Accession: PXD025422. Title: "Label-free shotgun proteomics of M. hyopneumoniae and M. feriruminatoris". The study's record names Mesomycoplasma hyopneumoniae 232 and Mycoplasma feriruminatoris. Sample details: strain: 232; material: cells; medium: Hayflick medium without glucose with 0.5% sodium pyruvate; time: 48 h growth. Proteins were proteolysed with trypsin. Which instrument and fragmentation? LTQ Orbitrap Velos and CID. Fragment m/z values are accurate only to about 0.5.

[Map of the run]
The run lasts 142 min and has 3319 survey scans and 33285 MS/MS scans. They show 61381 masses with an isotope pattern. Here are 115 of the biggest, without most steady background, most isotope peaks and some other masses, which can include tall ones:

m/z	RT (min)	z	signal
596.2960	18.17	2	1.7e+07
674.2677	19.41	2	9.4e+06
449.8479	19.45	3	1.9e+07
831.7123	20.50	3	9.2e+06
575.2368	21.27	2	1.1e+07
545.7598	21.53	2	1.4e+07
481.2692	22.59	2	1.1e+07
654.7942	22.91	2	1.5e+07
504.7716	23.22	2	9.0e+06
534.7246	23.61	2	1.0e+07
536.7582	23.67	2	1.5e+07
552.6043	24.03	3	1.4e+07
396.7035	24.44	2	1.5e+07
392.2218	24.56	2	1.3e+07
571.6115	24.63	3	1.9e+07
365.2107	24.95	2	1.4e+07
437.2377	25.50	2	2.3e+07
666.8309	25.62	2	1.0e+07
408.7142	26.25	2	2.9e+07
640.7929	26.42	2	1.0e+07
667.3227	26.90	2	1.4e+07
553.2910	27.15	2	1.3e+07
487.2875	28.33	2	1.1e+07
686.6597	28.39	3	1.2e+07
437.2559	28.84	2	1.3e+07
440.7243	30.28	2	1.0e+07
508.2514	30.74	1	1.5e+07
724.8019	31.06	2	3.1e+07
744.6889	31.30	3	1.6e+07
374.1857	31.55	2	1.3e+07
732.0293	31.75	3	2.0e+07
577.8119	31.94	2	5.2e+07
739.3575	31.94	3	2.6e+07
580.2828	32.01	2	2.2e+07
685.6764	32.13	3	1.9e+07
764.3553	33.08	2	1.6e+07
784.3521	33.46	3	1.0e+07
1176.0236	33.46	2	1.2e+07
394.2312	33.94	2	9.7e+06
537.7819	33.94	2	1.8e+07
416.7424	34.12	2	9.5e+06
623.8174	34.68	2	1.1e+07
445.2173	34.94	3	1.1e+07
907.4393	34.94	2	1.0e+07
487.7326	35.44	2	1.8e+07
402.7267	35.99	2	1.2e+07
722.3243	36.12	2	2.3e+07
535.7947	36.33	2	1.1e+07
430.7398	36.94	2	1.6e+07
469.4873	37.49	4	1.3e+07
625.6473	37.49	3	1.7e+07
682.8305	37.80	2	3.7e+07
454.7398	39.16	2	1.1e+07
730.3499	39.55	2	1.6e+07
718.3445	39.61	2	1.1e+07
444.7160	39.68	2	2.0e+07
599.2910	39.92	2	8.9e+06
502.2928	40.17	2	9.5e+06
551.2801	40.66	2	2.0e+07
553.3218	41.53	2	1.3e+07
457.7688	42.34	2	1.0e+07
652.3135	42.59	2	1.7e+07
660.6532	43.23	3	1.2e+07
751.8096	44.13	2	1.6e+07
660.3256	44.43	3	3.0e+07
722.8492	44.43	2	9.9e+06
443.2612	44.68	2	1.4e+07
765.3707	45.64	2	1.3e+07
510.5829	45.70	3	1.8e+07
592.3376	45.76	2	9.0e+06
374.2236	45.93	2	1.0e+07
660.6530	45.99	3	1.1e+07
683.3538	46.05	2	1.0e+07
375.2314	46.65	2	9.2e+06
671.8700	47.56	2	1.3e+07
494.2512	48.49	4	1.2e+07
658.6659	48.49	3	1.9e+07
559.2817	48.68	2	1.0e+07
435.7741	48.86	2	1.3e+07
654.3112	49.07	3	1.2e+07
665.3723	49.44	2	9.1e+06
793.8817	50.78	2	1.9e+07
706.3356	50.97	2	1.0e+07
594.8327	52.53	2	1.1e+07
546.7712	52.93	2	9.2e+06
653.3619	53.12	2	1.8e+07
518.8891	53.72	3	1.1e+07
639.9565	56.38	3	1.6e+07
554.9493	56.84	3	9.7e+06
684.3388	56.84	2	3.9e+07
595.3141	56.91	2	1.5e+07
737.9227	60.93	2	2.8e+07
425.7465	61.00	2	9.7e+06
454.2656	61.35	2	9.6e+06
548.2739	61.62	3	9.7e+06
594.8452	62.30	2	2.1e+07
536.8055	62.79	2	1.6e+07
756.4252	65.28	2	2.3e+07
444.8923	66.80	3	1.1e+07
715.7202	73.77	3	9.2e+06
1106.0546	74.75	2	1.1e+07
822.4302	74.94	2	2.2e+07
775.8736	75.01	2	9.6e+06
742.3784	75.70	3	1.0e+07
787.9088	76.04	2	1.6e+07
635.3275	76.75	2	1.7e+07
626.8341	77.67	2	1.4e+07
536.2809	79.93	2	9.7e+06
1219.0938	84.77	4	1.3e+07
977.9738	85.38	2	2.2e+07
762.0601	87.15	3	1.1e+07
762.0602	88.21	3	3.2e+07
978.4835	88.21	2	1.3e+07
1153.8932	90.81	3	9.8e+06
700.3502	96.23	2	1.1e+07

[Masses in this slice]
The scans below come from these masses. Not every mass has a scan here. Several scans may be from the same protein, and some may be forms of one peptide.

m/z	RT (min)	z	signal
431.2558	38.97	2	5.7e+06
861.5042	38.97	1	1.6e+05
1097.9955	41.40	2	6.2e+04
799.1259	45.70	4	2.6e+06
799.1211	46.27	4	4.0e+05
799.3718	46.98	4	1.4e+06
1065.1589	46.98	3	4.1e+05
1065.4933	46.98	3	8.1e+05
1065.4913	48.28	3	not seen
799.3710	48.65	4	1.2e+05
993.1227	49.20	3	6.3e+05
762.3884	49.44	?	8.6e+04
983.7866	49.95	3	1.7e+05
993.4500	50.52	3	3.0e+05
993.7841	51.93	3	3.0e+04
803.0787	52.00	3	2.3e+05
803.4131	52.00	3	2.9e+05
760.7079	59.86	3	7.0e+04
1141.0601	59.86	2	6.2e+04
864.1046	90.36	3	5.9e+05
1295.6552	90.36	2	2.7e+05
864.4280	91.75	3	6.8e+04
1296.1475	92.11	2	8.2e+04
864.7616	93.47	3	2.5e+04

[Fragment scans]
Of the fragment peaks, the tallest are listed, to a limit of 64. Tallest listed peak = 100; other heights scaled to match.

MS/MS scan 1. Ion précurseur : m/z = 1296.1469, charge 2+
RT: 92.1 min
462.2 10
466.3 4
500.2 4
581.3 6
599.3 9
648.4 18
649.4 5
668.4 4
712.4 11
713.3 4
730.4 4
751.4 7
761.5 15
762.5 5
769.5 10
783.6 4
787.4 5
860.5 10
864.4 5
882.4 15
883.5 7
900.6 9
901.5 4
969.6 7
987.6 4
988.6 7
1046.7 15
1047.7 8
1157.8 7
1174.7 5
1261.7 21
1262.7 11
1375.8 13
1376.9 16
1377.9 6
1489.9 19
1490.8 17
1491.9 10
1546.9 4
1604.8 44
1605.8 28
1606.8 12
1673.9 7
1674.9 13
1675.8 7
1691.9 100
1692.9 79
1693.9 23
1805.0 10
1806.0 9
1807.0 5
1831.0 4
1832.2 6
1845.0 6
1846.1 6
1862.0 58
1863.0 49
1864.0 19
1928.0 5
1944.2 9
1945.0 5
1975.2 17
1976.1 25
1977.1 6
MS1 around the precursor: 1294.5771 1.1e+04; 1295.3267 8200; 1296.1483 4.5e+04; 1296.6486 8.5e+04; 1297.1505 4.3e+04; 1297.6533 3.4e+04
Best match: TEGETVLGISNN(deam)NSQGEVLWTTIK [possible]; else TEGETVLGISN(deam)NNSQGEVLWTTIK [unlikely]; else TEGETVLGISNNN(deam)SQGEVLWTTIK [unlikely]
The peaks do not settle the modification site.
From: PB1 domain-containing protein (mhp683, Q5ZZM4, Mesomycoplasma hyopneumoniae)
Peak assignments under the best match: 1691.9 -> y15, 1692.9 -> y15 iso1, 1862.0 -> y17, 1863.0 -> y17 iso1, 1604.8 -> y14, 1605.8 -> y14 iso1, 1976.1 -> y18 iso1, 1261.7 -> y11, 648.4 -> y5, 1975.2 -> y18, 1490.8 -> y13, 761.5 -> y6, 882.4 -> b9-H2O, 1046.7 -> y9, 1674.9 -> y15-NH3, 1375.8 -> y12, 712.4 -> b7-H2O, 1262.7 -> y11 iso1, 769.5 -> b8-H2O, 1805.0 -> y16, 462.2 -> y4, 1491.9 -> y13 iso1, 860.5 -> y7, 599.3 -> b6-H2O, 1806.0 -> y16 iso1, 900.6 -> b9, 1047.7 -> y9 iso1, 1157.8 -> y10-NH3, 969.6 -> b10-H2O, 1675.8 -> y15-NH3 iso1, 1673.9 -> y15-H2O, 1846.1 -> y17-NH3 iso1, 1845.0 -> y17-NH3, 649.4 -> y5 iso1, 762.5 -> y6 iso1, 1174.7 -> y10, 787.4 -> b8, 500.2 -> b5-H2O, 987.6 -> b10, 730.4 -> b7, 901.5 -> b9 iso1, 1831.0 -> b18

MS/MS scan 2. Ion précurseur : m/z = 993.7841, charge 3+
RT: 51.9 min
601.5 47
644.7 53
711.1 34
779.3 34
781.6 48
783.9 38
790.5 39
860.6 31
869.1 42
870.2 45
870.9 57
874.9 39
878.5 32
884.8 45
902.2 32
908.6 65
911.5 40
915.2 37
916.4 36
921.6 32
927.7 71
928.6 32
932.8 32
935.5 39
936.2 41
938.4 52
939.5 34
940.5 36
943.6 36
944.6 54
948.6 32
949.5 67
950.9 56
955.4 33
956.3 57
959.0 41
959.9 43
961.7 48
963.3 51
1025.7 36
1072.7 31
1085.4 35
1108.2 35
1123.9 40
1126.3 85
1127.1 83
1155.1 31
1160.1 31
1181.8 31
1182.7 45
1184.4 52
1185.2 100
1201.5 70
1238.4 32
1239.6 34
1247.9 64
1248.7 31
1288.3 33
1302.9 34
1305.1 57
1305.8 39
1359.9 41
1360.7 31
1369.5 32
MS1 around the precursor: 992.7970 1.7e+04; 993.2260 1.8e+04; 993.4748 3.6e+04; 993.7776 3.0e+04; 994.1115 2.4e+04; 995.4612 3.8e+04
Best match: LENENQSDNNQIQYSPSTHSLTTN(deam)SR at M+1 [unlikely]; else LENENQSDNN(deam)QIQYSPSTHSLTTN(deam)SR [unlikely]; else LENENQSDN(deam)NQIQYSPSTHSLTTN(deam)SR [unlikely]; else LENENQSDNNQ(deam)IQYSPSTHSLTTN(deam)SR [unlikely]
From: PB1 domain-containing protein (mhp683, Q5ZZM4, Mesomycoplasma hyopneumoniae), if the peptide is right
Peak assignments under the best match: 1126.3 -> y20(2+), 1201.5 -> y11, 790.5 -> y14(2+), 779.3 -> y7

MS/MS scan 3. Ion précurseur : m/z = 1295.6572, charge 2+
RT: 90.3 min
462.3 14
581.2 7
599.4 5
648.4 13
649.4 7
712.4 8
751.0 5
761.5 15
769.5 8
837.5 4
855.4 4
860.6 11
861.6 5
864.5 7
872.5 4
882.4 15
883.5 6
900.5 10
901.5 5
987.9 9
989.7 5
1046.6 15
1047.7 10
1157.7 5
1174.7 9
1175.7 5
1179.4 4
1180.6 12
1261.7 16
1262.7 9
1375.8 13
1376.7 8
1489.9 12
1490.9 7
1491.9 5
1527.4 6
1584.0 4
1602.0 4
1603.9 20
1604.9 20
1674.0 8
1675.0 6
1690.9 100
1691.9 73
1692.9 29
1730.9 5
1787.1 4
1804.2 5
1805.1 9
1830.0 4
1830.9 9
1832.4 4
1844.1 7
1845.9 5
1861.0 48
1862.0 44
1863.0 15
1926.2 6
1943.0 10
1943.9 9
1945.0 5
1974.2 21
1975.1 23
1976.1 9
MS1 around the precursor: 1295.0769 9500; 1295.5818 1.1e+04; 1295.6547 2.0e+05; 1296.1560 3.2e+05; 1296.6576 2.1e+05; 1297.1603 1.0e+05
Best match: TEGETVLGISNNNSQGEVLWTTIK [confident]
From: PB1 domain-containing protein (mhp683, Q5ZZM4, Mesomycoplasma hyopneumoniae)
Peak assignments: 1690.9 -> y15, 1691.9 -> y15 iso1, 1861.0 -> y17, 1862.0 -> y17 iso1, 1975.1 -> y18 iso1, 1974.2 -> y18, 1603.9 -> y14, 1604.9 -> y14 iso1, 1261.7 -> y11, 882.4 -> b9-H2O, 761.5 -> y6, 1046.6 -> y9, 462.3 -> y4, 648.4 -> y5, 1375.8 -> y12, 1489.9 -> y13, 1180.6 -> y22(2+), 860.6 -> y7, 1047.7 -> y9 iso1, 900.5 -> b9, 1943.0 -> b19, 987.9 -> y18(2+), 1174.7 -> y10, 1262.7 -> y11 iso1, 1943.9 -> b19 iso1, 769.5 -> b8-H2O, 712.4 -> b7-H2O, 1376.7 -> y12 iso1, 1844.1 -> y17-NH3, 649.4 -> y5 iso1, 1490.9 -> y13 iso1, 1175.7 -> y10 iso1, 861.6 -> y7 iso1, 989.7 -> y8, 1157.7 -> y10-NH3, 901.5 -> b9 iso1, 1730.9 -> b17, 599.4 -> b6-H2O, 1787.1 -> y16-NH3, 1830.0 -> b18, 872.5 -> a9

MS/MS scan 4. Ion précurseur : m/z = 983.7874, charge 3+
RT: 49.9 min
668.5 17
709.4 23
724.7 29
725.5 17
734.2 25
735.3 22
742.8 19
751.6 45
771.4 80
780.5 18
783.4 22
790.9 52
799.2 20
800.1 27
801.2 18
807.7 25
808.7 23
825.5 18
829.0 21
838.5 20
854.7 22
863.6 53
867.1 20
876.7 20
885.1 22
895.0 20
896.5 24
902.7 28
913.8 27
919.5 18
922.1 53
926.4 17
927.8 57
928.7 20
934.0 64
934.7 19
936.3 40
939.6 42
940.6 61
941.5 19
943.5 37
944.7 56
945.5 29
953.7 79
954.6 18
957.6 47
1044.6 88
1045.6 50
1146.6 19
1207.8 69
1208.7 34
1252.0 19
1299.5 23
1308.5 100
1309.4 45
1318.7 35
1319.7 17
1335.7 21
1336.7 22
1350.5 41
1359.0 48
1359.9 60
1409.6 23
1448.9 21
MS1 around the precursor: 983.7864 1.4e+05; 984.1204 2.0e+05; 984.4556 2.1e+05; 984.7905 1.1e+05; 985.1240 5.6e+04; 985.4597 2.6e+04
Best match: SKLENENQSDNNQIQYSPSTHSLTTN [probable]
From: PB1 domain-containing protein (mhp683, Q5ZZM4, Mesomycoplasma hyopneumoniae)
Peak assignments: 1308.5 -> b23(2+), 1044.6 -> y10, 953.7 -> b16(2+), 1207.8 -> y11, 1359.0 -> b24(2+), 957.6 -> y9, 751.6 -> b13(2+), 943.5 -> b8, 1208.7 -> y11 iso1, 1409.6 -> b25(2+), 1336.7 -> y12 iso1, 1448.9 -> y13, 1335.7 -> y12, 1252.0 -> b22(2+), 668.5 -> y12(2+)

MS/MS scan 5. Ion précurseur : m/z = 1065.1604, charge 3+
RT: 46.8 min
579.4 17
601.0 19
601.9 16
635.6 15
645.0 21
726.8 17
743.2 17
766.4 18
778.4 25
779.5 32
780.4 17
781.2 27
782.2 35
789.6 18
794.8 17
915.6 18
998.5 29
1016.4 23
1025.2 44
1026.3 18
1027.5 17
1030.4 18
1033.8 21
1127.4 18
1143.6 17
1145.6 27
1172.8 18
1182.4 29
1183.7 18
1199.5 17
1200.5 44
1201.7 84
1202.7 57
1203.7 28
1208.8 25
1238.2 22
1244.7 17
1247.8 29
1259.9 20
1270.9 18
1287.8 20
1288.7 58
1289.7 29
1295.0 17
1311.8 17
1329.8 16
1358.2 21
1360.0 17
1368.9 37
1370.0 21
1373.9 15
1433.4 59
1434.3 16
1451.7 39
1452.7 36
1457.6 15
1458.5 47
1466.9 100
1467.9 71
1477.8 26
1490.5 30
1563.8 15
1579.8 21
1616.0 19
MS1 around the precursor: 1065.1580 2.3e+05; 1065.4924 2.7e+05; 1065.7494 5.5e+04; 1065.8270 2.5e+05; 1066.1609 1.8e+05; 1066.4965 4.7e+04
Best match: SKLENENQSDNNQIQYSPSTHSLTTN(deam)SR [possible]; else SKLENENQSDNN(deam)QIQYSPSTHSLTTNSR [unlikely]
The peaks do not settle the modification site.
From: PB1 domain-containing protein (mhp683, Q5ZZM4, Mesomycoplasma hyopneumoniae), if the peptide is right
Peak assignments under the best match: 1466.9 -> b26(2+), 1201.7 -> y11, 1433.4 -> y25(2+), 1288.7 -> y12, 1202.7 -> y11 iso1, 1025.2 -> y18(2+), 1451.7 -> y13, 1368.9 -> y24(2+), 1452.7 -> y13 iso1, 779.5 -> y7, 1289.7 -> y12 iso1, 1145.6 -> b10, 1579.8 -> y14, 645.0 -> y12(2+), 1183.7 -> y11-H2O, 579.4 -> y5, 780.4 -> y7 iso1, 1311.8 -> y23(2+)

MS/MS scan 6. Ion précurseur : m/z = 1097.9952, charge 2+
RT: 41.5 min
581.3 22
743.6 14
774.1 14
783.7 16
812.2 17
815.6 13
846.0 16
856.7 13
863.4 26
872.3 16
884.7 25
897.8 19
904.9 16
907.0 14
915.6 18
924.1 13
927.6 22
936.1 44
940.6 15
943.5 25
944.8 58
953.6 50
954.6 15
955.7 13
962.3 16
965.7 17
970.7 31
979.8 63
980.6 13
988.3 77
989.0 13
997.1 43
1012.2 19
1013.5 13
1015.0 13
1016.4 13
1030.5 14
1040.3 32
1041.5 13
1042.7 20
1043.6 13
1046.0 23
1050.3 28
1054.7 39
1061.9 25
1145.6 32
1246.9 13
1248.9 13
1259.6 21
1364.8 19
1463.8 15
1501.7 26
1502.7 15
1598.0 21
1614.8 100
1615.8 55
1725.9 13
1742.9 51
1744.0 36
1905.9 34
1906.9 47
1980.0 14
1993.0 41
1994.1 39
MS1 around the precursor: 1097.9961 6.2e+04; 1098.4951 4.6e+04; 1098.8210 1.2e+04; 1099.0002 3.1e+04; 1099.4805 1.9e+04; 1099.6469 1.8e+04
Against scan 4, the neutral mass is about 754.36 Da lighter. The peaks in common include scan 4's b8 and b16(2+). Shifted by that mass: scan 4's y12 to 581.3 (y5 here).
Best match: SKLENENQSDNNQIQYSPS [confident]
From: PB1 domain-containing protein (mhp683, Q5ZZM4, Mesomycoplasma hyopneumoniae)
Peak assignments: 1614.8 -> b14, 1615.8 -> b14 iso1, 1742.9 -> b15, 953.6 -> b16(2+), 1906.9 -> b16 iso1, 997.1 -> b17(2+), 1993.0 -> b17, 1054.7 -> y18(2+), 1994.1 -> b17 iso1, 1744.0 -> b15 iso1, 1905.9 -> b16, 1145.6 -> b10, 1501.7 -> b13, 943.5 -> b8, 581.3 -> y5, 1259.6 -> b11, 1502.7 -> b13 iso1, 1030.5 -> b9, 1980.0 -> y17, 1725.9 -> b15-NH3, 1013.5 -> b9-NH3

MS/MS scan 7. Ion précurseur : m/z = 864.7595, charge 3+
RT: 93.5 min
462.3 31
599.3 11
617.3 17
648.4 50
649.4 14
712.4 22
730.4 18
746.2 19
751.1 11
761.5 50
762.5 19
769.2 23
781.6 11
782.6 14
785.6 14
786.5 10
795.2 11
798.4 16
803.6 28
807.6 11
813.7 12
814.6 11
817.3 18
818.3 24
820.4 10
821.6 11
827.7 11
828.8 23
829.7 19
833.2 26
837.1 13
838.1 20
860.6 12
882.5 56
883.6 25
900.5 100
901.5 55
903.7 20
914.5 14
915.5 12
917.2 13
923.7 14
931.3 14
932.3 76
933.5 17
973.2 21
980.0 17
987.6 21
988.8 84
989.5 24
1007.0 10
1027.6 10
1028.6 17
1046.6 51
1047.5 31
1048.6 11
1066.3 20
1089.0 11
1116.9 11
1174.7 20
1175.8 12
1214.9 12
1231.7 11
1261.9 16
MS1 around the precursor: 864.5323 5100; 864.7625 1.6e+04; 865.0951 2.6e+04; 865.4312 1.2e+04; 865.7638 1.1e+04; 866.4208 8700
Best match: TEGETVLGISN(deam)NN(deam)SQGEVLWTTIK [unlikely]; else TEGETVLGISNN(deam)N(deam)SQGEVLWTTIK [unlikely]; else TEGETVLGISN(deam)N(deam)NSQGEVLWTTIK [unlikely]; else TEGETVLGISNNN(deam)SQ(deam)GEVLWTTIK [unlikely]
The peaks do not settle the modification site.
From: PB1 domain-containing protein (mhp683, Q5ZZM4, Mesomycoplasma hyopneumoniae)
Peak assignments under the best match: 900.5 -> b9, 988.8 -> y18(2+), 932.3 -> y17(2+), 882.5 -> b9-H2O, 901.5 -> b9 iso1, 1046.6 -> y9, 648.4 -> y5, 761.5 -> y6, 462.3 -> y4, 1047.5 -> y9 iso1, 803.6 -> y14(2+), 883.6 -> b9-H2O iso1, 989.5 -> y8, 973.2 -> b19(2+), 903.7 -> y16(2+), 1174.7 -> y10, 762.5 -> y6 iso1, 746.2 -> y13(2+), 730.4 -> b7, 617.3 -> b6, 1028.6 -> y9-H2O, 649.4 -> y5 iso1, 860.6 -> y7, 1175.8 -> y10 iso1, 599.3 -> b6-H2O

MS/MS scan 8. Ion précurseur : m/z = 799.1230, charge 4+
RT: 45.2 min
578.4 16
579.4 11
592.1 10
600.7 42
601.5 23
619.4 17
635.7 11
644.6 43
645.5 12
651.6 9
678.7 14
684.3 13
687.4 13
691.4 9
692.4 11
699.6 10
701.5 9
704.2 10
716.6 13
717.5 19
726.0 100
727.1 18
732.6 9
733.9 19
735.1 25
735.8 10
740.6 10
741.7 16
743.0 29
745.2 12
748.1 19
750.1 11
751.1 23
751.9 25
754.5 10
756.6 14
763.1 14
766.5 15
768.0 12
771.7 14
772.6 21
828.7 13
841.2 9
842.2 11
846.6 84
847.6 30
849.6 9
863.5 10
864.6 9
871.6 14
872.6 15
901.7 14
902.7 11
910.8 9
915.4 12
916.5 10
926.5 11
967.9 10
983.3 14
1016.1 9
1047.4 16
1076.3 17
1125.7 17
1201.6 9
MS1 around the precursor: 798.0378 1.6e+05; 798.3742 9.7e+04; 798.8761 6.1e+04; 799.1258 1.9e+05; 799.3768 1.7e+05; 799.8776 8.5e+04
Best match: SKLENENQSDNNQ(deam)IQYSPSTHSLTTNSR [unlikely]; else SKLENENQSDNN(deam)QIQYSPSTHSLTTNSR [unlikely]; else SKLENENQSDNNQIQ(deam)YSPSTHSLTTNSR [unlikely]; else SKLENENQSDNNQIQYSPSTHSLTTNSR at M+1 [unlikely]
From: PB1 domain-containing protein (mhp683, Q5ZZM4, Mesomycoplasma hyopneumoniae), if the peptide is right
Peak assignments under the best match: 726.0 -> y13(2+), 846.6 -> y15(2+), 644.6 -> y12(2+), 600.7 -> y11(2+), 751.9 -> b13(2+), 578.4 -> y5, 872.6 -> b15(2+), 687.4 -> b12(2+), 915.4 -> y8, 967.9 -> y17(2+), 691.4 -> y6

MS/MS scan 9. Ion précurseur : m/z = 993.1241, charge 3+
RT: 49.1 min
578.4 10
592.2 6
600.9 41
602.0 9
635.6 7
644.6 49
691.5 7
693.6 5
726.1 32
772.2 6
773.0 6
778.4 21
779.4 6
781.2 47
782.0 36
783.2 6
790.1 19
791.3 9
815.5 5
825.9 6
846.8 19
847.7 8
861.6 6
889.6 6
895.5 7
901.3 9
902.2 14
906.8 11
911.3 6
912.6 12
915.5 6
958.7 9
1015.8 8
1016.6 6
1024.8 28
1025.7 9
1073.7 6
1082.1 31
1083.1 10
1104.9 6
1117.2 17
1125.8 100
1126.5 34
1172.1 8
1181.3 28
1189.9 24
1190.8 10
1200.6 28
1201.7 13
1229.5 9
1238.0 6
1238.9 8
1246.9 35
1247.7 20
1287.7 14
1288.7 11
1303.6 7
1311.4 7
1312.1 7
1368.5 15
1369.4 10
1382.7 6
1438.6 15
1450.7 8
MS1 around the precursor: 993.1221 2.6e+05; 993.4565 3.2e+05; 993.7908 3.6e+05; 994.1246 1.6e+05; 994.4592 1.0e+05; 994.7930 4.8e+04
Best match: LENENQSDNNQIQYSPSTHSLTTNSR [confident]
From: PB1 domain-containing protein (mhp683, Q5ZZM4, Mesomycoplasma hyopneumoniae)
Peak assignments: 1125.8 -> y20(2+), 644.6 -> y12(2+), 600.9 -> y11(2+), 1246.9 -> y22(2+), 726.1 -> y13(2+), 1082.1 -> y19(2+), 1024.8 -> y18(2+), 1200.6 -> y11, 1189.9 -> y21(2+), 778.4 -> y7, 790.1 -> y14(2+), 846.8 -> y15(2+), 1368.5 -> y24(2+), 1287.7 -> y12, 1201.7 -> y11 iso1, 1288.7 -> y12 iso1, 578.4 -> y5, 958.7 -> y17-H2O(2+), 1450.7 -> y13, 691.5 -> y6, 1311.4 -> y23(2+), 915.5 -> y8, 1382.7 -> b12-NH3, 889.6 -> b15(2+), 779.4 -> y7 iso1, 815.5 -> b7

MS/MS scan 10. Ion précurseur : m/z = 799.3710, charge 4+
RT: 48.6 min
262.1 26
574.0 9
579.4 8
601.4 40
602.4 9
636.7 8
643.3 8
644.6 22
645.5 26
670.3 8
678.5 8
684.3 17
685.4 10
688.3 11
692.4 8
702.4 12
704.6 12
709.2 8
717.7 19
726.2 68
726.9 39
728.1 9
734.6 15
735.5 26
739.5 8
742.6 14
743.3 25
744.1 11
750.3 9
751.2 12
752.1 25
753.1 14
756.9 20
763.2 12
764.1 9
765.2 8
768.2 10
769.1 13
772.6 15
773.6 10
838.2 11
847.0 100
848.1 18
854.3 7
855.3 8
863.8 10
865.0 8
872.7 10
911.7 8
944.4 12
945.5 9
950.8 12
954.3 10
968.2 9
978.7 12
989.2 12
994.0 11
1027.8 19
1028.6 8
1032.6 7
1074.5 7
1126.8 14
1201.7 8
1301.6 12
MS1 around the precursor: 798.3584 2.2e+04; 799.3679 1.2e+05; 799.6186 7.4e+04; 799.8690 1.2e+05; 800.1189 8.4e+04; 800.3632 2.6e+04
Against scan 9, this peptide measures about 217.10 Da heavier. The peaks in common include scan 9's y11(2+), y13(2+) and y15(2+).
Best match: SKLEN(deam)ENQSDNNQIQYSPSTHSLTTN(deam)SR [possible]; else SKLENEN(deam)QSDNNQIQYSPSTHSLTTN(deam)SR [unlikely]
The peaks do not settle the modification site.
From: PB1 domain-containing protein (mhp683, Q5ZZM4, Mesomycoplasma hyopneumoniae), if the peptide is right
Peak assignments under the best match: 847.0 -> y15(2+), 726.2 -> y13(2+), 601.4 -> y11(2+), 262.1 -> y2, 752.1 -> b13(2+), 684.3 -> b6-H2O, 978.7 -> b26(3+), 751.2 -> y20(3+), 702.4 -> b6, 944.4 -> b8, 994.0 -> y26(3+), 872.7 -> b15(2+), 954.3 -> b16(2+), 685.4 -> b6-H2O iso1, 968.2 -> y17(2+), 574.0 -> b10(2+), 692.4 -> y6, 1201.7 -> y11, 579.4 -> y5

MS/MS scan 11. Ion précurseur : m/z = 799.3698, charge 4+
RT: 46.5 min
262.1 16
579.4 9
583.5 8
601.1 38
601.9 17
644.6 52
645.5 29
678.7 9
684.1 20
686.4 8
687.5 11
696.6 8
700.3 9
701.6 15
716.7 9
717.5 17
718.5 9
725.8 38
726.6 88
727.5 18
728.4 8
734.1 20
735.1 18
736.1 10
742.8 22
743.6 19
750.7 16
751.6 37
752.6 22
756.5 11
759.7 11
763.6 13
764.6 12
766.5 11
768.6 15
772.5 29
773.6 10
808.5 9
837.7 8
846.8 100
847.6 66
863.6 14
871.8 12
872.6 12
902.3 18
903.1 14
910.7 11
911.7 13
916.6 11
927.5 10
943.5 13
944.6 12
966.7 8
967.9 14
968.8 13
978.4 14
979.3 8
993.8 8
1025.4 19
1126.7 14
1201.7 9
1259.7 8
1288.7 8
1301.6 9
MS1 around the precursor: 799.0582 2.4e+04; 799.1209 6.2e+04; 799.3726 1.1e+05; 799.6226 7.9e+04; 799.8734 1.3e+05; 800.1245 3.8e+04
Best match: SKLENENQSDN(deam)NQIQYSPSTHSLTTN(deam)SR [possible]; else SKLENENQSDNN(deam)QIQYSPSTHSLTTN(deam)SR [unlikely]; else SKLENENQSDNNQ(deam)IQYSPSTHSLTTN(deam)SR [unlikely]
The peaks do not settle the modification site.
From: PB1 domain-containing protein (mhp683, Q5ZZM4, Mesomycoplasma hyopneumoniae)
Peak assignments under the best match: 846.8 -> y15(2+), 726.6 -> y13(2+), 644.6 -> y12(2+), 601.1 -> y11(2+), 751.6 -> y20(3+) or b13(2+), 684.1 -> y18(3+) or b6-NH3, 1025.4 -> y18(2+), 262.1 -> y2, 863.6 -> b15-H2O(2+), 967.9 -> y17(2+), 1126.7 -> y20(2+), 943.5 -> b8, 916.6 -> y8, 579.4 -> y5, 808.5 -> b14(2+), 1201.7 -> y11, 1288.7 -> y12, 837.7 -> y15-H2O(2+)

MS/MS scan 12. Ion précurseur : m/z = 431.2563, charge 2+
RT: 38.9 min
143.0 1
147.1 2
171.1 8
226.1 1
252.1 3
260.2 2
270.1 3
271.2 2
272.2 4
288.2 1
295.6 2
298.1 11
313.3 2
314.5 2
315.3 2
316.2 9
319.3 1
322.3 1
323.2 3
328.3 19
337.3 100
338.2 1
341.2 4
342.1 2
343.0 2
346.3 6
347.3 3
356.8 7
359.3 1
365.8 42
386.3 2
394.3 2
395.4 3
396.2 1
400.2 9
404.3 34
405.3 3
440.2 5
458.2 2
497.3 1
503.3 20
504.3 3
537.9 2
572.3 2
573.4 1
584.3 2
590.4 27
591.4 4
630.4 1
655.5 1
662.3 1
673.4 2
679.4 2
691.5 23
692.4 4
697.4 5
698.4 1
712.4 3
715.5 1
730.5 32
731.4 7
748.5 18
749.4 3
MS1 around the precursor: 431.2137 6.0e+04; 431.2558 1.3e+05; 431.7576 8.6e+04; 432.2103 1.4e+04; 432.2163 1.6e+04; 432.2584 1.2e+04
Best match: LGTSVGSLK [confident]
From: PB1 domain-containing protein (mhp683, Q5ZZM4, Mesomycoplasma hyopneumoniae)
Peak assignments: 337.3 -> y7-H2O(2+), 365.8 -> y8-H2O(2+), 404.3 -> y4, 730.5 -> y8-H2O, 590.4 -> y6, 691.5 -> y7, 503.3 -> y5, 748.5 -> y8, 171.1 -> b2, 346.3 -> y7(2+), 440.2 -> b5-H2O, 697.4 -> b8-H2O, 341.2 -> b4-H2O, 591.4 -> y6 iso1, 272.2 -> b3, 692.4 -> y7 iso1, 749.4 -> y8 iso1, 405.3 -> y4 iso1, 504.3 -> y5 iso1, 260.2 -> y2, 147.1 -> y1, 673.4 -> y7-H2O, 698.4 -> b8-H2O iso1

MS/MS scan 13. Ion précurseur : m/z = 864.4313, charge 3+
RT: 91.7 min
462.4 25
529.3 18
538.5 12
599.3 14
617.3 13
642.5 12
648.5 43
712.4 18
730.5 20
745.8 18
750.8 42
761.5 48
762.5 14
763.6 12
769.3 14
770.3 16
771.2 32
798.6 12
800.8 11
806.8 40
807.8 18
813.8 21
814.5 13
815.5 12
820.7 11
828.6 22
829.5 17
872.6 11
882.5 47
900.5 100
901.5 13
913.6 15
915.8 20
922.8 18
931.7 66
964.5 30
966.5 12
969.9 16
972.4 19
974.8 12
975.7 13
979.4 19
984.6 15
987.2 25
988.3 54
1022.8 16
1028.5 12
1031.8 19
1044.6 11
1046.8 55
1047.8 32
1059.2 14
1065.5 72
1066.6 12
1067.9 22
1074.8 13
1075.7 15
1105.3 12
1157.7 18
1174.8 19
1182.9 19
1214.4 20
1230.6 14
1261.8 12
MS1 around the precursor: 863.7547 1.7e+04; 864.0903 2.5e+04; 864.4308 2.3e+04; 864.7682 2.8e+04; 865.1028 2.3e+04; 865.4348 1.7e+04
Best match: TEGETVLGISNN(deam)NSQGEVLWTTIK [unlikely]; else TEGETVLGISNNN(deam)SQGEVLWTTIK [unlikely]; else TEGETVLGISN(deam)NNSQGEVLWTTIK [unlikely]
The peaks do not settle the modification site.
From: PB1 domain-containing protein (mhp683, Q5ZZM4, Mesomycoplasma hyopneumoniae)
Peak assignments under the best match: 900.5 -> b9, 1065.5 -> b20(2+), 931.7 -> y17(2+), 1046.8 -> y9, 988.3 -> y18(2+), 761.5 -> y6, 882.5 -> b9-H2O, 648.5 -> y5, 1047.8 -> y9 iso1, 462.4 -> y4, 730.5 -> b7, 1174.8 -> y10, 1157.7 -> y10-NH3 or b22-H2O(2+), 712.4 -> b7-H2O, 762.5 -> y6 iso1, 599.3 -> b6-H2O, 901.5 -> b9 iso1, 617.3 -> b6, 1261.8 -> y11

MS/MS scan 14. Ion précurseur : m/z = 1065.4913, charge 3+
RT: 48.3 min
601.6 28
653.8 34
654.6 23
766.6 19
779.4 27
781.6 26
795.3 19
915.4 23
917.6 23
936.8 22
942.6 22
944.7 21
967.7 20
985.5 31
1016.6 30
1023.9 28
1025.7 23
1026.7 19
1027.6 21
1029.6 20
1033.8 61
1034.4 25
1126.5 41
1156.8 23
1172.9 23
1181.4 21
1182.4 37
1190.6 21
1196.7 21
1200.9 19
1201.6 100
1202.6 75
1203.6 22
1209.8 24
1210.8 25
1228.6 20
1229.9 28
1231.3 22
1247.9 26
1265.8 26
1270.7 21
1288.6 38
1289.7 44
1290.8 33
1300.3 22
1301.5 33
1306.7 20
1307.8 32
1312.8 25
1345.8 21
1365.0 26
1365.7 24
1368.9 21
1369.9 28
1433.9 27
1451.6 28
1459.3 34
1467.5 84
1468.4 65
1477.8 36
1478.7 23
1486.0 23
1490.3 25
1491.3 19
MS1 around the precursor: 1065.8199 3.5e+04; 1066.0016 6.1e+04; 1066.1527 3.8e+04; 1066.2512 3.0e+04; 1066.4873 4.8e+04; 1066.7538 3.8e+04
Best match: SKLENENQSDN(deam)NQIQYSPSTHSLTTN(deam)SR [possible]; else SKLENENQSDNN(deam)QIQYSPSTHSLTTN(deam)SR [unlikely]; else SKLENENQSDNNQ(deam)IQYSPSTHSLTTN(deam)SR [unlikely]; else SKLENENQSDNNQIQ(deam)YSPSTHSLTTN(deam)SR [unlikely]
The peaks do not settle the modification site.
From: PB1 domain-containing protein (mhp683, Q5ZZM4, Mesomycoplasma hyopneumoniae)
Peak assignments under the best match: 1201.6 -> y11, 1467.5 -> b26(2+), 1202.6 -> y11 iso1, 1126.5 -> y20(2+), 1288.6 -> y12, 1451.6 -> y13, 779.4 -> y7, 1433.9 -> y25(2+), 1247.9 -> y22(2+), 1490.3 -> y26(2+), 1025.7 -> y18(2+), 1368.9 -> y24(2+), 1190.6 -> y21(2+)

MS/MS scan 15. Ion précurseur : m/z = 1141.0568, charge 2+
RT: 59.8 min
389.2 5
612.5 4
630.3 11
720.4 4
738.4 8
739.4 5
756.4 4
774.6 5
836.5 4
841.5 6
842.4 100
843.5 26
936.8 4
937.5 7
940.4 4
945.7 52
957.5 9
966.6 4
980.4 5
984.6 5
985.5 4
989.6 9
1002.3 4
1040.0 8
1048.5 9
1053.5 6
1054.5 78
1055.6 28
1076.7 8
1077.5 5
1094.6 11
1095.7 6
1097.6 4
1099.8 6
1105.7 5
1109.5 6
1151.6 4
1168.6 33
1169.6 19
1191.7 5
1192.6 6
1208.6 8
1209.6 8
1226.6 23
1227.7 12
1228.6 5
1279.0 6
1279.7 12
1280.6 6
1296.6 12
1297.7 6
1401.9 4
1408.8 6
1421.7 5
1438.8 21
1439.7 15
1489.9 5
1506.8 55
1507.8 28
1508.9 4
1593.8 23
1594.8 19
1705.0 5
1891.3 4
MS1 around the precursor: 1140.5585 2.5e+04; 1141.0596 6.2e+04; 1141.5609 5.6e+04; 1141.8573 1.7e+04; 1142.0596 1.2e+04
Best match: TTTSPAQSPIQNPDPN(deam)QIDVR at M+1 [probable]
From: PB1 domain-containing protein (mhp683, Q5ZZM4, Mesomycoplasma hyopneumoniae)
Peak assignments: 842.4 -> y7, 1054.5 -> y9, 1506.8 -> y13, 945.7 -> y17(2+), 1168.6 -> y10, 1055.6 -> y9 iso1, 1507.8 -> y13 iso1, 843.5 -> y7 iso1, 1593.8 -> y14, 1226.6 -> b12, 1438.8 -> b14, 1169.6 -> y10 iso1, 1594.8 -> y14 iso1, 1439.7 -> b14 iso1, 1279.7 -> y11-NH3, 1227.7 -> b12 iso1, 1296.6 -> y11, 1094.6 -> b11-H2O, 630.3 -> y5, 957.5 -> y8, 1209.6 -> b12-NH3, 1040.0 -> y19(2+), 1208.6 -> b12-H2O, 1280.6 -> y11-NH3 iso1, 1297.7 -> y11 iso1, 1421.7 -> b14-NH3, 389.2 -> y3, 984.6 -> b10, 1489.9 -> y13-NH3, 756.4 -> b8-H2O, 966.6 -> b10-H2O, 940.4 -> y8-NH3, 1151.6 -> y10-NH3, 612.5 -> y5-H2O

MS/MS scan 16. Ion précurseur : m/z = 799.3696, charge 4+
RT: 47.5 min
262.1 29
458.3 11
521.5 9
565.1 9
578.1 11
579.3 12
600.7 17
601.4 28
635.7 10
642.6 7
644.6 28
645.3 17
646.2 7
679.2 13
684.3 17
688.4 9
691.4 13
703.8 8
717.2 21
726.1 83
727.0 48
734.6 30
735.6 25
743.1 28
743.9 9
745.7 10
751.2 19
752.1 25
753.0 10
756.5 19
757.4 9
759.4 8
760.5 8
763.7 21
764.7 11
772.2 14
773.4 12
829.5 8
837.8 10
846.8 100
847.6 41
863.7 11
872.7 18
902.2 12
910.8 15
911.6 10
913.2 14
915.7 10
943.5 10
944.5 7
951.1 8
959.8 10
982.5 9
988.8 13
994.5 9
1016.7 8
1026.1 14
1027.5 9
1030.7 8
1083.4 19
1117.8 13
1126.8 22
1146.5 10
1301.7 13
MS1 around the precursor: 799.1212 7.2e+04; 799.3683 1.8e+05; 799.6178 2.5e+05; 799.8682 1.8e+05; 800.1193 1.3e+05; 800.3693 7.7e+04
Best match: SKLENENQSDN(deam)N(deam)QIQYSPSTHSLTTNSR [unlikely]; else SKLEN(deam)ENQSDNN(deam)QIQYSPSTHSLTTNSR [unlikely]; else SKLEN(deam)ENQSDN(deam)NQIQYSPSTHSLTTNSR [unlikely]; else SKLENEN(deam)QSDNN(deam)QIQYSPSTHSLTTNSR [unlikely]
The peaks do not settle the modification site.
From: PB1 domain-containing protein (mhp683, Q5ZZM4, Mesomycoplasma hyopneumoniae), if the peptide is right
Peak assignments under the best match: 846.8 -> y15(2+), 726.1 -> y13(2+), 262.1 -> y2, 1126.8 -> y20(2+), 1083.4 -> y19(2+), 684.3 -> b6-NH3 or y18(3+), 910.8 -> y16(2+), 913.2 -> y24(3+), 691.4 -> y6, 578.1 -> y5, 458.3 -> b4 or y8(2+), 943.5 -> b8, 688.4 -> b12(2+), 829.5 -> b22-H2O(3+), 944.5 -> b8 iso1

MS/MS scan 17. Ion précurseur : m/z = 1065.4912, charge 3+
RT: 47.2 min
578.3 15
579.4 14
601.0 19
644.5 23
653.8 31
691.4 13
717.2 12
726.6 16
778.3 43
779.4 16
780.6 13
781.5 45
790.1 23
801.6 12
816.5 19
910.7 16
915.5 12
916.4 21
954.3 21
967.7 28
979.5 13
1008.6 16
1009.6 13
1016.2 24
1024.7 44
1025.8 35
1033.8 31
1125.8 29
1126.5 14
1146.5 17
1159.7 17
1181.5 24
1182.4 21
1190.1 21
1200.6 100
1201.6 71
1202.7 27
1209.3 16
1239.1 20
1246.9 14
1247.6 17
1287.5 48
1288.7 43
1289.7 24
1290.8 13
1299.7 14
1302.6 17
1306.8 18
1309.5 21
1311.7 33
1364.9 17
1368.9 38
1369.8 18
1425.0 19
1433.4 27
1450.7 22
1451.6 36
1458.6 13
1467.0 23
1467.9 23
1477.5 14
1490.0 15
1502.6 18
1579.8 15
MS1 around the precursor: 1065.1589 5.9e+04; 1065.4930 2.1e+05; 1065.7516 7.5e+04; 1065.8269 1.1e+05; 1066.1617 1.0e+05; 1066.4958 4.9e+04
Best match: SKLENEN(deam)QSDNNQIQ(deam)YSPSTHSLTTNSR [unlikely]; else SKLENEN(deam)QSDNN(deam)QIQYSPSTHSLTTNSR [unlikely]; else SKLEN(deam)ENQSDNNQIQ(deam)YSPSTHSLTTNSR [unlikely]; else SKLEN(deam)ENQSDNN(deam)QIQYSPSTHSLTTNSR [unlikely]
The peaks do not settle the modification site.
From: PB1 domain-containing protein (mhp683, Q5ZZM4, Mesomycoplasma hyopneumoniae), if the peptide is right
Peak assignments under the best match: 1200.6 -> y11, 1201.6 -> y11 iso1, 1287.5 -> y12, 1024.7 -> y18(2+), 778.3 -> y7, 1288.7 -> y12 iso1, 1368.9 -> y24(2+), 1125.8 -> y20(2+), 1467.0 -> b26(2+), 644.5 -> y12(2+), 1450.7 -> y13, 954.3 -> b16(2+), 1190.1 -> y21(2+), 601.0 -> y11(2+), 816.5 -> b7, 1502.6 -> b13, 1146.5 -> b10, 1247.6 -> y22(2+), 779.4 -> y7 iso1, 1490.0 -> y26(2+), 578.3 -> y5, 691.4 -> y6, 915.5 -> y8

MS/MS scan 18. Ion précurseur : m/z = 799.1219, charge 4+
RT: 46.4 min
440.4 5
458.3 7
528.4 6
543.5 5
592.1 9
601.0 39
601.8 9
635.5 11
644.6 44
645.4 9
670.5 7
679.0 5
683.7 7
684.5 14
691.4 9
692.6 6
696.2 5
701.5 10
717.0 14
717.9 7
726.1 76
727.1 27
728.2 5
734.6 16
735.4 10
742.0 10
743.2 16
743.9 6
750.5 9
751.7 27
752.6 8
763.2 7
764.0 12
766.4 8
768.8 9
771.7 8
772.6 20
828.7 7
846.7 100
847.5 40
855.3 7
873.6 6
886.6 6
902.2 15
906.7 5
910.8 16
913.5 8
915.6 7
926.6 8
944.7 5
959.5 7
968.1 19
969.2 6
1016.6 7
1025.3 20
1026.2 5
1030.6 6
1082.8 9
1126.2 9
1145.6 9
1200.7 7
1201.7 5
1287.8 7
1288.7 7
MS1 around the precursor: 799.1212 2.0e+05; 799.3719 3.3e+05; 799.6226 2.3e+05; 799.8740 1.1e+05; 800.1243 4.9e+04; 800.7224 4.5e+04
Best match: SKLENENQSDNN(deam)QIQYSPSTHSLTTNSR [possible]; else SKLENENQSDNNQ(deam)IQYSPSTHSLTTNSR [unlikely]; else SKLENENQSDNNQIQ(deam)YSPSTHSLTTNSR [unlikely]; else SKLENENQSDN(deam)NQIQYSPSTHSLTTNSR [unlikely]
The peaks do not settle the modification site.
From: PB1 domain-containing protein (mhp683, Q5ZZM4, Mesomycoplasma hyopneumoniae)
Peak assignments under the best match: 846.7 -> y15(2+), 726.1 -> y13(2+), 644.6 -> y12(2+), 601.0 -> y11(2+), 1025.3 -> y18(2+), 968.1 -> y17(2+), 910.8 -> y16(2+), 701.5 -> b6, 1145.6 -> b10, 1082.8 -> y19(2+), 691.4 -> y6, 1126.2 -> y20(2+), 1288.7 -> y12 iso1, 1287.8 -> y12, 458.3 -> b4, 915.6 -> y8, 1200.7 -> y11, 1030.6 -> b9, 1201.7 -> y11 iso1

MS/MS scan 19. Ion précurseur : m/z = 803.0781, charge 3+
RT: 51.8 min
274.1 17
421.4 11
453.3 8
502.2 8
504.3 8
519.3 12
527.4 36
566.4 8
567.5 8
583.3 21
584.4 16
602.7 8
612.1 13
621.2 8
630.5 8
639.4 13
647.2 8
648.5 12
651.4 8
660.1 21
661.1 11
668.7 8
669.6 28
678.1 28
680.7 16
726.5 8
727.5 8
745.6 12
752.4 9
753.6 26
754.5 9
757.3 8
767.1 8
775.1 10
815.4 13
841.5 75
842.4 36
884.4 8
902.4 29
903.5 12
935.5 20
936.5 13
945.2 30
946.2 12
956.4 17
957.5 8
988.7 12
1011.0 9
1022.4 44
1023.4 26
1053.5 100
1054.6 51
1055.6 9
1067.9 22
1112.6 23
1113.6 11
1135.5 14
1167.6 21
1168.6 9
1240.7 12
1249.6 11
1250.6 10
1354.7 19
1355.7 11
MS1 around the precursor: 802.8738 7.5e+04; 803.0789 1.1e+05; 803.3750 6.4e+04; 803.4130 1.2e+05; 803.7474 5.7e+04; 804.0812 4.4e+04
Best match: KTTTSPAQSPIQNPDPNQIDVR [confident]
From: PB1 domain-containing protein (mhp683, Q5ZZM4, Mesomycoplasma hyopneumoniae)
Peak assignments: 1053.5 -> y9, 841.5 -> y7, 1054.6 -> y9 iso1, 527.4 -> y9(2+), 842.4 -> y7 iso1, 945.2 -> y17(2+), 902.4 -> b9, 678.1 -> b13(2+), 753.6 -> y13(2+), 1112.6 -> b11, 1167.6 -> y10, 1354.7 -> b13, 274.1 -> y2, 956.4 -> y8, 815.4 -> b8, 639.4 -> y11-H2O(2+), 519.3 -> b5, 988.7 -> y18(2+), 648.5 -> y11(2+), 1240.7 -> b12, 903.5 -> b9 iso1, 1355.7 -> b13 iso1, 421.4 -> y7(2+), 1113.6 -> b11 iso1, 1168.6 -> y10 iso1, 957.5 -> y8 iso1, 884.4 -> b9-H2O, 726.5 -> b14(2+), 668.7 -> b13-H2O(2+), 630.5 -> y5, 621.2 -> b12(2+)

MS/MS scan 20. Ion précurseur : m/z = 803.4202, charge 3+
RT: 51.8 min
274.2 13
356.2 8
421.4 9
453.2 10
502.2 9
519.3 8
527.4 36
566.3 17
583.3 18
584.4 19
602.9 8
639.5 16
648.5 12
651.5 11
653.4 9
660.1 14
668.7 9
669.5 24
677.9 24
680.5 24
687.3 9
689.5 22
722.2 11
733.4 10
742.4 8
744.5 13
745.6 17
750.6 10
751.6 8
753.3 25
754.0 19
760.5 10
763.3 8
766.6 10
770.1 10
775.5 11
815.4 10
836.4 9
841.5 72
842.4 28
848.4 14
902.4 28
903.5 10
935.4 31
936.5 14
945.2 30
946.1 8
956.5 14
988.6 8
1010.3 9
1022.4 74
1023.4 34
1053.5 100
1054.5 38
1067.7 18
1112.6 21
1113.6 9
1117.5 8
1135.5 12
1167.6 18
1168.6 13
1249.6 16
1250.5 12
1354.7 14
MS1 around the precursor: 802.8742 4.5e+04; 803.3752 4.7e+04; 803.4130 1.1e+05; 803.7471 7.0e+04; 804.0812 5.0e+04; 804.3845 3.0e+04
Best match: KTTTSPAQSPIQNPDPNQIDVR at M+1 [probable]
From: PB1 domain-containing protein (mhp683, Q5ZZM4, Mesomycoplasma hyopneumoniae)
Peak assignments: 1053.5 -> y9, 841.5 -> y7, 1054.5 -> y9 iso1, 527.4 -> y9(2+), 945.2 -> y17(2+), 902.4 -> b9, 842.4 -> y7 iso1, 753.3 -> y13(2+), 677.9 -> b13(2+), 1112.6 -> b11, 584.4 -> y10(2+), 1167.6 -> y10, 1067.7 -> b20(2+), 639.5 -> y11-H2O(2+), 956.5 -> y8, 1354.7 -> b13, 274.2 -> y2, 744.5 -> y6, 1168.6 -> y10 iso1, 648.5 -> y11(2+), 815.4 -> b8, 903.5 -> b9 iso1, 421.4 -> y7(2+), 1113.6 -> b11 iso1, 687.3 -> b7, 1010.3 -> b19(2+), 502.2 -> y4 or b5-NH3, 519.3 -> b5, 988.6 -> y18(2+), 1117.5 -> b21(2+)

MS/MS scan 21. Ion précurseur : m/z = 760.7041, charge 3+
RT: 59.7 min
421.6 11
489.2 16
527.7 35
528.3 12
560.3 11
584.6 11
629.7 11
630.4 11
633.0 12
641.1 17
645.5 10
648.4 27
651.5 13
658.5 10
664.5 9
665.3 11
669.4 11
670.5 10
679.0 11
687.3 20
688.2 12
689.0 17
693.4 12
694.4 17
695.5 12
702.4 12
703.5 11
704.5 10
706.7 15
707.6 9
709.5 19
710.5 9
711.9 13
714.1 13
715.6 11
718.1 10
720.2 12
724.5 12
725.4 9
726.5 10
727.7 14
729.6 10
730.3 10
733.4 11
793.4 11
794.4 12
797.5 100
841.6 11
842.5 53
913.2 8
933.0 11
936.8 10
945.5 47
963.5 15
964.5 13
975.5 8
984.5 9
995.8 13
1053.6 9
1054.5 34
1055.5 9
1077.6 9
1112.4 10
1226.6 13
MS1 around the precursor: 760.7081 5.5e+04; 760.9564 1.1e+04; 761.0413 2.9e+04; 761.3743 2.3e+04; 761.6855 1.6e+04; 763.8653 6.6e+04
Against scan 19, the neutral mass is about 127.12 Da lighter. The peaks in common include that scan's y5, y9(2+) and y17(2+).
Best match: TTTSPAQSPIQNPDPN(deam)QIDVR [likely]; else TTTSPAQSPIQNPDPNQ(deam)IDVR [unlikely]
The peaks do not settle the modification site.
From: PB1 domain-containing protein (mhp683, Q5ZZM4, Mesomycoplasma hyopneumoniae)
Peak assignments under the best match: 797.5 -> y14(2+), 842.5 -> y7, 945.5 -> y17(2+), 527.7 -> y9(2+), 1054.5 -> y9, 687.3 -> b7, 1226.6 -> b12, 688.2 -> b7 iso1, 669.4 -> b7-H2O, 630.4 -> y5, 1112.4 -> b11, 1055.5 -> y9 iso1, 984.5 -> b10, 1053.6 -> b20(2+)

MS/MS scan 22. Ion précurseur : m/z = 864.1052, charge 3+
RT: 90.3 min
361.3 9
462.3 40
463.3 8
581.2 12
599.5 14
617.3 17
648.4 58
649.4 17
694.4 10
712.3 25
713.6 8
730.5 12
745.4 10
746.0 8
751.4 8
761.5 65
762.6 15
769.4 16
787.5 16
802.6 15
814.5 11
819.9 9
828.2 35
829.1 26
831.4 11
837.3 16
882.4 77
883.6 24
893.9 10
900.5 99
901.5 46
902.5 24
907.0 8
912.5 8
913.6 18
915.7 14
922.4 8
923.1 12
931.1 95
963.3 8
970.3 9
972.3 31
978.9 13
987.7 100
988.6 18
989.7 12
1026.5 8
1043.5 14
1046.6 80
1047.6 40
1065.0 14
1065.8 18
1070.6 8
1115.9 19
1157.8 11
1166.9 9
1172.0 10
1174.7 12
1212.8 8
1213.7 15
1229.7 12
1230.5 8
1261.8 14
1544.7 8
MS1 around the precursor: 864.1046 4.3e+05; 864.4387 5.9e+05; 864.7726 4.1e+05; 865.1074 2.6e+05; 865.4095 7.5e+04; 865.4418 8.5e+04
Same neutral mass as scan 3, at another charge and at about the same time. The peaks in common include that scan's b9, y4, y5, y6, y9, y10, y11 and y18(2+).
Best match: TEGETVLGISNNNSQGEVLWTTIK [confident]
From: PB1 domain-containing protein (mhp683, Q5ZZM4, Mesomycoplasma hyopneumoniae)
Peak assignments: 987.7 -> y18(2+), 900.5 -> b9, 931.1 -> y17(2+), 1046.6 -> y9, 882.4 -> b9-H2O, 761.5 -> y6, 648.4 -> y5, 901.5 -> b9 iso1, 462.3 -> y4, 1047.6 -> y9 iso1, 972.3 -> b19(2+), 712.3 -> b7-H2O, 883.6 -> b9-H2O iso1, 617.3 -> b6, 649.4 -> y5 iso1, 769.4 -> b8-H2O, 787.5 -> b8, 762.6 -> y6 iso1, 802.6 -> y14(2+), 1213.7 -> b23-H2O(2+), 1261.8 -> y11, 915.7 -> b18(2+), 599.5 -> b12-H2O(2+), 1065.0 -> b20(2+), 730.5 -> b7, 1174.7 -> y10, 745.4 -> y13(2+), 361.3 -> y3, 463.3 -> y4 iso1, 1544.7 -> b15, 963.3 -> b19-H2O(2+)

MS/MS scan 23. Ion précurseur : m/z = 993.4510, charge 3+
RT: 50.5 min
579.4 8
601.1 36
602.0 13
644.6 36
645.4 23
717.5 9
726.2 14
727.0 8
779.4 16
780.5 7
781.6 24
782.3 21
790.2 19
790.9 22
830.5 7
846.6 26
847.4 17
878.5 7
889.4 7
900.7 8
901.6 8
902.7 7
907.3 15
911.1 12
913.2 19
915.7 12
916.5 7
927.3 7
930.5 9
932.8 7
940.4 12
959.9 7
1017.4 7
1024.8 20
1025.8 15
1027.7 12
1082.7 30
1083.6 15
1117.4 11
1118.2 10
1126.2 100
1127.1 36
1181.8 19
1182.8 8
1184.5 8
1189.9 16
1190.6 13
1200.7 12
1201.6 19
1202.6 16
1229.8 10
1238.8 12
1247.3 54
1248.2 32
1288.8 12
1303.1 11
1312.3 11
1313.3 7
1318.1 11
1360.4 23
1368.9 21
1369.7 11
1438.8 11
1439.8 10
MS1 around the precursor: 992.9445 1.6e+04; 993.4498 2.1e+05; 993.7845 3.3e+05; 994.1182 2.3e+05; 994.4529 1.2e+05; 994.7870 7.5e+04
Compared with scan 9, this peptide measures about 0.98 Da heavier. Shared peaks include that scan's b15(2+), y20(2+), y22(2+) and y24(2+).
Best match: LENENQSDNNQIQYSPSTHSLTTN(deam)SR [probable]
From: PB1 domain-containing protein (mhp683, Q5ZZM4, Mesomycoplasma hyopneumoniae)
Peak assignments: 1126.2 -> y20(2+), 1247.3 -> y22(2+), 1082.7 -> y19(2+), 790.9 -> y14(2+), 1368.9 -> y24(2+), 1201.6 -> y11, 779.4 -> y7, 1202.6 -> y11 iso1, 1288.8 -> y12, 911.1 -> y16(2+), 1200.7 -> b21(2+), 930.5 -> b8, 579.4 -> y5, 1184.5 -> y11-NH3, 889.4 -> b15(2+), 780.5 -> y7 iso1, 916.5 -> y8, 1017.4 -> y9

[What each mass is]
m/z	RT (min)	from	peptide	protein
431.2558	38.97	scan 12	LGTSVGSLK	mhp683
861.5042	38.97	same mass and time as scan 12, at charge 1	LGTSVGSLK	mhp683
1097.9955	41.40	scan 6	SKLENENQSDNNQIQYSPS	mhp683
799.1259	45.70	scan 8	SKLENENQSDNNQ(deam)IQYSPSTHSLTTNSR (only a guess)	mhp683, if the peptide is right
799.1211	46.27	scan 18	SKLENENQSDNN(deam)QIQYSPSTHSLTTNSR (site uncertain)	mhp683
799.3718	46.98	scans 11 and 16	SKLENENQSDN(deam)NQIQYSPSTHSLTTN(deam)SR (site uncertain)	mhp683
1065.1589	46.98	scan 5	SKLENENQSDNNQIQYSPSTHSLTTN(deam)SR (only a guess)	mhp683, if the peptide is right
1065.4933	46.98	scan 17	SKLENEN(deam)QSDNNQIQ(deam)YSPSTHSLTTNSR (only a guess)	mhp683, if the peptide is right
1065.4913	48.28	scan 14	SKLENENQSDN(deam)NQIQYSPSTHSLTTN(deam)SR (site uncertain)	mhp683
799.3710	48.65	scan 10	SKLEN(deam)ENQSDNNQIQYSPSTHSLTTN(deam)SR (uncertain)	mhp683, if the peptide is right
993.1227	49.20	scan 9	LENENQSDNNQIQYSPSTHSLTTNSR	mhp683
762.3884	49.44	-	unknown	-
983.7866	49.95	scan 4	SKLENENQSDNNQIQYSPSTHSLTTN	mhp683
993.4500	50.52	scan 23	LENENQSDNNQIQYSPSTHSLTTN(deam)SR	mhp683
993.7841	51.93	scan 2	LENENQSDNNQIQYSPSTHSLTTN(deam)SR at M+1 (only a guess)	mhp683, if the peptide is right
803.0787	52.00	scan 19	KTTTSPAQSPIQNPDPNQIDVR	mhp683
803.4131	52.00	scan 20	KTTTSPAQSPIQNPDPNQIDVR at M+1	mhp683
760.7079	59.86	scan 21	TTTSPAQSPIQNPDPN(deam)QIDVR (site uncertain)	mhp683
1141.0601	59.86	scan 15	TTTSPAQSPIQNPDPN(deam)QIDVR at M+1	mhp683
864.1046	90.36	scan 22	TEGETVLGISNNNSQGEVLWTTIK	mhp683
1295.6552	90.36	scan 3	TEGETVLGISNNNSQGEVLWTTIK	mhp683
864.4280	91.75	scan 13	TEGETVLGISNN(deam)NSQGEVLWTTIK (site uncertain)	mhp683
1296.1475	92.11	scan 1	TEGETVLGISNN(deam)NSQGEVLWTTIK (site uncertain)	mhp683
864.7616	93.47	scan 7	TEGETVLGISN(deam)NN(deam)SQGEVLWTTIK (site uncertain)	mhp683

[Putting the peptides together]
- Scans 1, 3, 4, 6, 7, 9, 11, 12, 13, 14, 15, 18, 19, 20, 21, 22 and 23: 8 peptides of PB1 domain-containing protein (mhp683, Q5ZZM4, Mesomycoplasma hyopneumoniae). These scans cover residues 988-1048 and 1067-1088 of its 1194 residues. Scans 2, 5, 8, 10, 16 and 17 may belong here too.